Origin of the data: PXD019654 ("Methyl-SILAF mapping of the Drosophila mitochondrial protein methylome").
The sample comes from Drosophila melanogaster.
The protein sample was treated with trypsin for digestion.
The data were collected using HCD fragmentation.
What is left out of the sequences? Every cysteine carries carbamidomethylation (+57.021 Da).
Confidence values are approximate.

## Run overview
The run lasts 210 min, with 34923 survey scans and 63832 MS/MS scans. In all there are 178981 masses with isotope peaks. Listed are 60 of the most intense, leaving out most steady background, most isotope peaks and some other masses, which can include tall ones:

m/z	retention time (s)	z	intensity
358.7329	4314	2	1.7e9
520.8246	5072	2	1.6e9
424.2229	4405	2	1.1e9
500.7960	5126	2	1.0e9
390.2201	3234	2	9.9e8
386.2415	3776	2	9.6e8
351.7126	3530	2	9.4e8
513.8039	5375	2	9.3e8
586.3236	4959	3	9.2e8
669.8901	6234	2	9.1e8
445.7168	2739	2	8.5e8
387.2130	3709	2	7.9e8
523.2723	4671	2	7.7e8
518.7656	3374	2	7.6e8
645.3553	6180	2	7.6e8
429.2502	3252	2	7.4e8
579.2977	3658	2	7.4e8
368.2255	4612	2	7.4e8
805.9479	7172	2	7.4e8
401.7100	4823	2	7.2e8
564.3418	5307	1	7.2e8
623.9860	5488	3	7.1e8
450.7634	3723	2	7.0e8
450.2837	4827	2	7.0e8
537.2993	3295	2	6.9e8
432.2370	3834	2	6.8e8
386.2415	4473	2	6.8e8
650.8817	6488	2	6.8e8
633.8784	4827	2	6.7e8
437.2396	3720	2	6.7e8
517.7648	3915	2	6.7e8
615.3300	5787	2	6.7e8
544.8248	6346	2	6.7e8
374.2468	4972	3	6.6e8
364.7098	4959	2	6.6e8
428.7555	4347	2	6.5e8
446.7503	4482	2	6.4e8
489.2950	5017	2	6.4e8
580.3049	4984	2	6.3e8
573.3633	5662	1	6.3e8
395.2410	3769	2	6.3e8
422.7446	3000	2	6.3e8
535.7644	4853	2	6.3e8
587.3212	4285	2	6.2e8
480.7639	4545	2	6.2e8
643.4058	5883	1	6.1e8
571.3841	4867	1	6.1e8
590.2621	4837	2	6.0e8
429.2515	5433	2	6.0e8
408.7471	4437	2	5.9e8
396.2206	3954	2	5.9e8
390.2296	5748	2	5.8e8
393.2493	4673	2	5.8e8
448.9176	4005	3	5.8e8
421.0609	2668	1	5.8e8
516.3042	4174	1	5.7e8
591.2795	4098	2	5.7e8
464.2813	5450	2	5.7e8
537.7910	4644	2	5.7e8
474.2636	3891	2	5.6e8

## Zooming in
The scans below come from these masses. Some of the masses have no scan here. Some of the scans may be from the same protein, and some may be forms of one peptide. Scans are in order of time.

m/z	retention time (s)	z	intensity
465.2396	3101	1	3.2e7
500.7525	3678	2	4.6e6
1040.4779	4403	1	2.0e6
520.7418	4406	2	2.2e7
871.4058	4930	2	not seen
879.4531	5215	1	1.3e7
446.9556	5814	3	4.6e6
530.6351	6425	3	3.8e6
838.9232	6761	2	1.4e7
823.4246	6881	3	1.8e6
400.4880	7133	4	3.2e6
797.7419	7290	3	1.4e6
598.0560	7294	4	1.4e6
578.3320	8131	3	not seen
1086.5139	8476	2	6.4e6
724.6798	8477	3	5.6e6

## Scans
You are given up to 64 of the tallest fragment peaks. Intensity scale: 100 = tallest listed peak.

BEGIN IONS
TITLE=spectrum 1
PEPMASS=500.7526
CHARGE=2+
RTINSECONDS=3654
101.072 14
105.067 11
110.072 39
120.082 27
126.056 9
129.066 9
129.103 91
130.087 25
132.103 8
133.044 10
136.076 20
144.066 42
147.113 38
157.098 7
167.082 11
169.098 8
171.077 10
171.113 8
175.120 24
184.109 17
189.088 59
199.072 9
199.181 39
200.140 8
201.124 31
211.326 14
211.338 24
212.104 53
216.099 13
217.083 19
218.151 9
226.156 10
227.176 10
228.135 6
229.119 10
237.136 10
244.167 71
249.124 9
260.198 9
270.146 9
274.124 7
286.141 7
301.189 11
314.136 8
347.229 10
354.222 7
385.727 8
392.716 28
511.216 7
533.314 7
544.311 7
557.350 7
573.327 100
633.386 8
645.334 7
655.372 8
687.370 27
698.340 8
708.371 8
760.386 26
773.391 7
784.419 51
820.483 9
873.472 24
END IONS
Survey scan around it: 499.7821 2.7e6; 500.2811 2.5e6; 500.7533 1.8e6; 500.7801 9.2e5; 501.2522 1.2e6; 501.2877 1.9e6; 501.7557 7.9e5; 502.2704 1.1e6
Peptide: DTPNPESLK, 99%
Source protein: NFU1 iron-sulfur cluster scaffold homolog, mitochondrial (CG32500, Q8SY96)
Identified fragments:
147.113 y1
260.198 y2
347.229 y3
573.327 y5
687.370 y6
784.419 y7
392.716 y7²⁺
217.083 b2
314.136 b3
129.103 y1-H2O
130.087 y1-NH3
199.072 b2-H2O
189.088 a2
286.141 a3

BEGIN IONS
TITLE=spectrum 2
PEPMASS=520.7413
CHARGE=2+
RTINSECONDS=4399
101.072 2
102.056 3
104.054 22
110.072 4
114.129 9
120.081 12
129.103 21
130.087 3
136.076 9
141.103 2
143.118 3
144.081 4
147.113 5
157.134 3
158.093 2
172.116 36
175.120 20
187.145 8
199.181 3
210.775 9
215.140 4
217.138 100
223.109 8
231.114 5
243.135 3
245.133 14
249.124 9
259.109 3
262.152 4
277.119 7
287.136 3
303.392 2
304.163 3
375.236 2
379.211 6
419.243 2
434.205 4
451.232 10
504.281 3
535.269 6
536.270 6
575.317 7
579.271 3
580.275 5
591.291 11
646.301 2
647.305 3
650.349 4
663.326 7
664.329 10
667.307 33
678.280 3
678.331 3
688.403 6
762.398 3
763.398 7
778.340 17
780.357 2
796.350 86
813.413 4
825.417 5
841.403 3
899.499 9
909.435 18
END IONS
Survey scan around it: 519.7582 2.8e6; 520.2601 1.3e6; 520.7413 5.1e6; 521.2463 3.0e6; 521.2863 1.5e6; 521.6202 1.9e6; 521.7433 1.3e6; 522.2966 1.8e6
Peptide: MIESEFER, 99%
Source protein: NFU1 iron-sulfur cluster scaffold homolog, mitochondrial (CG32500, Q8SY96)
Identified fragments:
175.120 y1
304.163 y2
451.232 y3
580.275 y4
667.307 y5
796.350 y6
909.435 y7
245.133 b2
158.093 y1-NH3
287.136 y2-NH3
434.205 y3-NH3
778.340 y6-H2O
217.138 a2
215.140 int. IE-CO
243.135 int. IE
249.124 int. EF-CO
259.109 int. EF-H2O
277.119 int. EF
102.056 E immonium
104.054 M immonium
120.081 F immonium

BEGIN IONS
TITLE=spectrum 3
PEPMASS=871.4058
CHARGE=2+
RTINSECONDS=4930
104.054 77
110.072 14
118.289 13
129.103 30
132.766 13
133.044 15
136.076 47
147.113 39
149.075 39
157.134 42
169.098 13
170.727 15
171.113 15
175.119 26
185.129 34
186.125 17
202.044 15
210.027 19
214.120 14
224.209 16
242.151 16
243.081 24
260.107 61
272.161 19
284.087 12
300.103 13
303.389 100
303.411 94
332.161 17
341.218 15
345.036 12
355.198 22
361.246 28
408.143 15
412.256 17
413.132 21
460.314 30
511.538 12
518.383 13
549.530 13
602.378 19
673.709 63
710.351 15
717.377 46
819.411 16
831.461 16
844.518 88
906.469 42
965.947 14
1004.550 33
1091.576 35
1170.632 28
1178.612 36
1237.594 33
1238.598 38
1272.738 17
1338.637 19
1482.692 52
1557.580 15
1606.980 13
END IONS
Peptide: MQGSCSSCPSSIVTLK, 99%
Source protein: NFU1 iron-sulfur cluster scaffold homolog, mitochondrial (CG32500, Q8SY96)
Identified fragments:
147.113 y1
361.246 y3
460.314 y4
844.518 y8
1004.550 y9
1091.576 y10
1178.612 y11
1338.637 y12
1482.692 y14
260.107 b2
129.103 y1-H2O
243.081 b2-NH3
300.103 b3-NH3
104.054 M immonium
133.044 C(cam) immonium

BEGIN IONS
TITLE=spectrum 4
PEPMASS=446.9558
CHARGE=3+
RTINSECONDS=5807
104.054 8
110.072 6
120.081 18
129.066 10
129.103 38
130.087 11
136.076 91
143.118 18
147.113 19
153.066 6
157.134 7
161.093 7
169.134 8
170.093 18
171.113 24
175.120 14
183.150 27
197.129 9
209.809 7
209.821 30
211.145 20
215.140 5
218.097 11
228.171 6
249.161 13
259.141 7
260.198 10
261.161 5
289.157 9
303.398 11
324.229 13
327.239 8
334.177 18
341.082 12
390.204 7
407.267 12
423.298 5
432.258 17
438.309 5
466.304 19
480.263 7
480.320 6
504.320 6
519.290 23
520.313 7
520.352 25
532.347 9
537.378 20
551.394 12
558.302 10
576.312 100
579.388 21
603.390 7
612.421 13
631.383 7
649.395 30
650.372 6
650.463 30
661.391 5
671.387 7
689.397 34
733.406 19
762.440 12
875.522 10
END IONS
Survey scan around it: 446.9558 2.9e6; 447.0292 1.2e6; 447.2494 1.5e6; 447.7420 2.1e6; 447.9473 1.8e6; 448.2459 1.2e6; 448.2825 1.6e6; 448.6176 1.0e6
Peptide: VKVPLIIGSGVTR, 99%
Source protein: RE70135p1 (CG8607-RA, G2J633)
Identified fragments:
175.120 y1
432.258 y4
519.290 y5
576.312 y6
689.397 y7
228.171 b2
327.239 b3
537.378 b5
650.463 b6
532.347 b11²⁺
259.141 y2-NH3
558.302 y6-H2O
671.387 y7-H2O
211.145 b2-NH3
407.267 b4-NH3
520.352 b5-NH3
324.229 int. PLI
423.298 int. VPLI
438.309 int. KVPL

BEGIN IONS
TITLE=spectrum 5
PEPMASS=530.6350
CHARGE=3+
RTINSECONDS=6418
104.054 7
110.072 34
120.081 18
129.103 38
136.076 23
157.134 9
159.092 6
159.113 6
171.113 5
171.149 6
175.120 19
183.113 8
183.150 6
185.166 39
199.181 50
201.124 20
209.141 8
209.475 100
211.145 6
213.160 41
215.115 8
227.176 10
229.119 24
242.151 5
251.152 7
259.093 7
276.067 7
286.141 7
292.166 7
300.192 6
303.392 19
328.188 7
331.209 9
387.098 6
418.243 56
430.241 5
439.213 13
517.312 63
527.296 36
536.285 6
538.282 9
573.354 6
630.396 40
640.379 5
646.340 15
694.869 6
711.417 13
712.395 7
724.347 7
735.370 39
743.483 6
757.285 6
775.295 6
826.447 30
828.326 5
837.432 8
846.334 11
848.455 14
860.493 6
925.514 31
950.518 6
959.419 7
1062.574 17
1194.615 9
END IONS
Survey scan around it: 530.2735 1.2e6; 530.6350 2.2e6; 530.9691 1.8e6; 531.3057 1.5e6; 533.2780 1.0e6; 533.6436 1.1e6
Peptide: IIGMIHVDALPGTPR, 99%
Source protein: RE70135p1 (CG8607-RA, G2J633)
Identified fragments:
175.120 y1
430.241 y4
527.296 y5
640.379 y6
711.417 y7
826.447 y8
925.514 y9
1062.574 y10
227.176 b2
950.518 b9
199.181 a2
286.141 int. VDA
439.213 int. GMIH
104.054 M immonium
110.072 H immonium

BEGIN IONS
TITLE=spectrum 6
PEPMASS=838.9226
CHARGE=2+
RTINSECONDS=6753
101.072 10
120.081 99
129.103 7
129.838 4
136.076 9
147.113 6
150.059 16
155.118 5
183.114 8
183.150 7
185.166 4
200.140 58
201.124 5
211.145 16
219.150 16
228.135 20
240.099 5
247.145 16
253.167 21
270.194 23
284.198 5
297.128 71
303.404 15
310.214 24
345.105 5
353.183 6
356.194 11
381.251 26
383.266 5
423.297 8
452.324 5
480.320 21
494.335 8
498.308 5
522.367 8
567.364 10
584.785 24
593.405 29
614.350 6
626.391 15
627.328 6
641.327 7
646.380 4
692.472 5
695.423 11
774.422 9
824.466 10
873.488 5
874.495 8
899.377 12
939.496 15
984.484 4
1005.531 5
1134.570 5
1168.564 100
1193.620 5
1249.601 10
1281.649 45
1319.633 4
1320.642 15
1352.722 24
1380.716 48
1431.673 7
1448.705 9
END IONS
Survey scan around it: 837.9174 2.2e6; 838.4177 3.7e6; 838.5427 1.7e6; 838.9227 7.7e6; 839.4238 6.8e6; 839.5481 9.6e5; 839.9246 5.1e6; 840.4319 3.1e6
Peptide: IRPTVQEDGGDIVFM, 99%
Source protein: NFU1 iron-sulfur cluster scaffold homolog, mitochondrial (CG32500, Q8SY96)
Identified fragments:
150.059 y1
297.128 y2
270.194 b2
567.364 b5
695.423 b6
824.466 b7
939.496 b8
1168.564 b11
584.785 b11²⁺
1281.649 b12
641.327 b12²⁺
1380.716 b13
253.167 b2-NH3
1352.722 a13
183.114 int. TV-H2O
200.140 int. VQ-CO
201.124 int. TV
219.150 int. VF-CO
228.135 int. VQ
247.145 int. VF
345.105 int. DGGD
101.072 Q immonium
120.081 F immonium

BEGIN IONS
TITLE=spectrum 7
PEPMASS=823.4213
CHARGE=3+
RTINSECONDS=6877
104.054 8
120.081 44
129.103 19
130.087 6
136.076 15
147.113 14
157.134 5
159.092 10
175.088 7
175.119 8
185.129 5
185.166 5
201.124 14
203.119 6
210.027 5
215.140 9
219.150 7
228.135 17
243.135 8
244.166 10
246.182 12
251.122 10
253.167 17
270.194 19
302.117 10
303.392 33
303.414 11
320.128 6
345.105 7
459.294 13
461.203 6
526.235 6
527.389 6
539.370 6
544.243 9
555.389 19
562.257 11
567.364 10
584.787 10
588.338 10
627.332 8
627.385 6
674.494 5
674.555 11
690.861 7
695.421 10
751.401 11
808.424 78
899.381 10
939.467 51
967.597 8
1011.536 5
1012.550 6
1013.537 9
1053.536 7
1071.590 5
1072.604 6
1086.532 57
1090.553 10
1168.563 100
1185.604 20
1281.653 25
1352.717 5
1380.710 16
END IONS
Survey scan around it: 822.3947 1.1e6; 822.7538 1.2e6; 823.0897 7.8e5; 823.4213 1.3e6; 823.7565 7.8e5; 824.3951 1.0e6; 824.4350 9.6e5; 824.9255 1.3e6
Peptide: IRPTVQEDGGDIVFMGYEGGVVK with an M+2 precursor, 99%
Source protein: NFU1 iron-sulfur cluster scaffold homolog, mitochondrial (CG32500, Q8SY96)
Identified fragments:
147.113 y1
246.182 y2
459.294 y5
588.338 y6
751.401 y7
808.424 y8
939.467 y9
1086.532 y10
1185.604 y11
270.194 b2
567.364 b5
695.421 b6
1053.536 b10
1168.563 b11
584.787 b11²⁺
1281.653 b12
1380.710 b13
690.861 b13²⁺
129.103 y1-H2O
130.087 y1-NH3
253.167 b2-NH3
175.119 b3-H2O²⁺
539.370 a5
1352.717 a13
201.124 int. TV
228.135 int. VQ
345.105 int. DGGD
104.054 M immonium
120.081 F immonium
136.076 Y immonium

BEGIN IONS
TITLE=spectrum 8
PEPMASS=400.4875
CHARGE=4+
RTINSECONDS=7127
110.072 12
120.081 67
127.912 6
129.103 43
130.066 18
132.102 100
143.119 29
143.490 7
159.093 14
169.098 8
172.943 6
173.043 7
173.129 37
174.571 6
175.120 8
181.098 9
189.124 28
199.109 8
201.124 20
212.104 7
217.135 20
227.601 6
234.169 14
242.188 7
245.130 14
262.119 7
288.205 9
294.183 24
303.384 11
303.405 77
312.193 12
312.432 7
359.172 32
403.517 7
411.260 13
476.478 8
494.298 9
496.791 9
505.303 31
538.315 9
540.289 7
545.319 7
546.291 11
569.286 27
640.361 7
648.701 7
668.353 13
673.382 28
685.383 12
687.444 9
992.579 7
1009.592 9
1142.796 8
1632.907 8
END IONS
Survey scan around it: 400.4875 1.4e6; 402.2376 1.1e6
Peptide: unknown

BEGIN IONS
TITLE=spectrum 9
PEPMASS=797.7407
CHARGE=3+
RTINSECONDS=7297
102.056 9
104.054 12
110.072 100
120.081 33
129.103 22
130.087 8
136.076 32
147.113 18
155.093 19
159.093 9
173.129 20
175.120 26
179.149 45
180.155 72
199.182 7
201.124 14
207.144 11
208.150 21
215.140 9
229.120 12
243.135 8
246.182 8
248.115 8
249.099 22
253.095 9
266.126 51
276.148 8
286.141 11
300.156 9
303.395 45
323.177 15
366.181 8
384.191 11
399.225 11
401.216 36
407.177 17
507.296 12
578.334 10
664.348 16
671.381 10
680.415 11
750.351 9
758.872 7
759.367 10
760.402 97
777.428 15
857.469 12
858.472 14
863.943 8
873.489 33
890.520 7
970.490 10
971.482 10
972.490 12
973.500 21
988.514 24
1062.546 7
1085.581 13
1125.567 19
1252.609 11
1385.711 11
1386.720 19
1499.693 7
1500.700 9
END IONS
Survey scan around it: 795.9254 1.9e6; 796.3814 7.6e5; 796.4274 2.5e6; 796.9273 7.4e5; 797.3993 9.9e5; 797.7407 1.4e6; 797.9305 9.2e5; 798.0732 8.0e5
Peptide: HQLDAVLIENMHDIPYVPER with an M+2 precursor, 99%
Source protein: RE70135p1 (CG8607-RA, G2J633)
Identified fragments:
175.120 y1
401.216 y3
760.402 y6
873.489 y7
988.514 y8
1125.567 y9
1499.693 y12
750.351 y12²⁺
1062.546 y18²⁺
266.126 b2
664.348 b6
777.428 b7
890.520 b8
758.872 b13²⁺
863.943 b15²⁺
384.191 y3-NH3
323.177 y5-H2O²⁺
970.490 y8-H2O
971.482 y8-NH3
248.115 b2-H2O
249.099 b2-NH3
201.124 int. LD-CO
215.140 int. IE-CO
229.120 int. LD
243.135 int. IE
253.095 int. HD
286.141 int. DAV
300.156 int. LDA
366.181 int. HDI
399.225 int. LDAV
102.056 E immonium
104.054 M immonium
110.072 H immonium
136.076 Y immonium
759.367 b13²⁺ iso1
972.490 y8-NH3 iso1
973.500 y8-NH3 iso2
1500.700 y12 iso1

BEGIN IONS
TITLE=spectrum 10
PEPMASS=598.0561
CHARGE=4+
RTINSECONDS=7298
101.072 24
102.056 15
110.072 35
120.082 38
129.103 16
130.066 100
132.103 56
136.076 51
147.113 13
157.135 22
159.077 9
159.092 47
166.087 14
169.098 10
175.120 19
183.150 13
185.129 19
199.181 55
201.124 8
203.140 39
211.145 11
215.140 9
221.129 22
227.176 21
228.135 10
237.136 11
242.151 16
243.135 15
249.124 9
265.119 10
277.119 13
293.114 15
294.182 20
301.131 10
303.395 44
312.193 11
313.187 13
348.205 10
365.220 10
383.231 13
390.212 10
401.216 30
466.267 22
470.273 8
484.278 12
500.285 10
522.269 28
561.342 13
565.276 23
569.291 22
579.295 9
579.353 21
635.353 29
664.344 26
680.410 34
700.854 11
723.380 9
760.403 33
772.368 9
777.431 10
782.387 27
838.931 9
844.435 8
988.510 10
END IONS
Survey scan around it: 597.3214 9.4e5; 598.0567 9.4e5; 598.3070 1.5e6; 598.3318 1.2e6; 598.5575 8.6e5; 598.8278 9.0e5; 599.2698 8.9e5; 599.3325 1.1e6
Peptide: HQLDAVLIENMHDIPYVPER, 90%
Source protein: RE70135p1 (CG8607-RA, G2J633)
Identified fragments:
175.120 y1
401.216 y3
500.285 y4
760.403 y6
988.510 y8
565.276 b5
664.344 b6
777.431 b7
101.072 Q immonium
102.056 E immonium
110.072 H immonium
136.076 Y immonium

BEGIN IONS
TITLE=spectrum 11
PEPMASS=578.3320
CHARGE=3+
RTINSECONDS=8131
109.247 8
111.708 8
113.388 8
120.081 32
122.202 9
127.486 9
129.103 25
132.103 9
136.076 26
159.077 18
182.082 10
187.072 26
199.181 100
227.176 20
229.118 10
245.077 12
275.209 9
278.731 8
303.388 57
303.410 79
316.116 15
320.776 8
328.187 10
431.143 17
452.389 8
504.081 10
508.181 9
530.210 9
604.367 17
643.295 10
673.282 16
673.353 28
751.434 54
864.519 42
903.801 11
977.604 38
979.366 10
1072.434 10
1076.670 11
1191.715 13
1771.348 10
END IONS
Peptide: LIDAEDVLIFTDLKK, 99%
Source protein: RE70135p1 (CG8607-RA, G2J633)
Identified fragments:
275.209 y2
604.367 y5
751.434 y6
864.519 y7
977.604 y8
1076.670 y9
227.176 b2
129.103 y1-H2O
199.181 a2
159.077 int. DA-CO
187.072 int. DA
229.118 int. ID
245.077 int. ED
316.116 int. DAE
328.187 int. DVL
431.143 int. DAED
120.081 F immonium

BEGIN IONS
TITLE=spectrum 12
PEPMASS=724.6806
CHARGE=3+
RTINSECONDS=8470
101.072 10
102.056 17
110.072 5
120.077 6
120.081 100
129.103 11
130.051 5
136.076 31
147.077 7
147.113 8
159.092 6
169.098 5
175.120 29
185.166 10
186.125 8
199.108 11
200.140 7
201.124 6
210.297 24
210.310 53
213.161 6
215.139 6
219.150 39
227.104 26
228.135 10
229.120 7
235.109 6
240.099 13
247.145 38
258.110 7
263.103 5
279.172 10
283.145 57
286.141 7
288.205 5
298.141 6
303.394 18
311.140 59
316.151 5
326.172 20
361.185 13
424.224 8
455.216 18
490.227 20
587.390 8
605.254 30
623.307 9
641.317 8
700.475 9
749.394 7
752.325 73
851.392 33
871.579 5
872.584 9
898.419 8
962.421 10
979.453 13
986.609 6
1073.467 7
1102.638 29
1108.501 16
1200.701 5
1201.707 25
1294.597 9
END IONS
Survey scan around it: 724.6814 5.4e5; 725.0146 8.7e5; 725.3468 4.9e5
Peptide: FYIPEVESVEQVFDEADR, 99%
Source protein: NFU1 iron-sulfur cluster scaffold homolog, mitochondrial (CG32500, Q8SY96)
Identified fragments:
175.120 y1
361.185 y3
490.227 y4
605.254 y5
752.325 y6
851.392 y7
979.453 y8
1108.501 y9
1294.597 y11
311.140 b2
424.224 b3
749.394 b6
962.421 y8-NH3
283.145 a2
199.108 int. PE-CO
200.140 int. QV-CO
201.124 int. EV-CO
219.150 int. VF-CO
227.104 int. PE
228.135 int. QV
229.120 int. EV
235.109 int. FD-CO
240.099 int. EQ-H2O
247.145 int. VF
258.110 int. EQ
263.103 int. FD
298.141 int. VES-H2O
316.151 int. VES
326.172 int. PEV
455.216 int. PEVE
641.317 int. PEVESV
101.072 Q immonium
102.056 E immonium
120.081 F immonium
136.076 Y immonium

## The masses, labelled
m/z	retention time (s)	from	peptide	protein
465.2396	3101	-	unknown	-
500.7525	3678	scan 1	DTPNPESLK	CG32500
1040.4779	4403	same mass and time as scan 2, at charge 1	MIESEFER	CG32500
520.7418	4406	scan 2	MIESEFER	CG32500
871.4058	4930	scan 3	MQGSCSSCPSSIVTLK	CG32500
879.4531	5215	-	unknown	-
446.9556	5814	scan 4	VKVPLIIGSGVTR	RE70135p1 (G2J633)
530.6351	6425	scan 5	IIGMIHVDALPGTPR	RE70135p1 (G2J633)
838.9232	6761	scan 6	IRPTVQEDGGDIVFM	CG32500
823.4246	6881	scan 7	IRPTVQEDGGDIVFMGYEGGVVK with an M+2 precursor	CG32500
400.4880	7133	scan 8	unknown	-
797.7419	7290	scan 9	HQLDAVLIENMHDIPYVPER with an M+2 precursor	RE70135p1 (G2J633)
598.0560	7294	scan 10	HQLDAVLIENMHDIPYVPER	RE70135p1 (G2J633)
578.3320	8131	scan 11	LIDAEDVLIFTDLKK	RE70135p1 (G2J633)
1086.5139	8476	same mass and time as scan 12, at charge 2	FYIPEVESVEQVFDEADR	CG32500
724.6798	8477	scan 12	FYIPEVESVEQVFDEADR	CG32500

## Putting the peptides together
- Scans 1, 2, 3, 6, 7 and 12: 6 peptides of NFU1 iron-sulfur cluster scaffold homolog, mitochondrial (CG32500, Q8SY96). These scans cover residues 73-81, 190-212, 215-230 and 239-264 of its 283 residues.
- Scans 4, 5, 9, 10 and 11: 4 peptides of RE70135p1 (CG8607-RA, G2J633). These scans cover residues 23-37, 59-78, 158-172 and 223-235 of its 283 residues.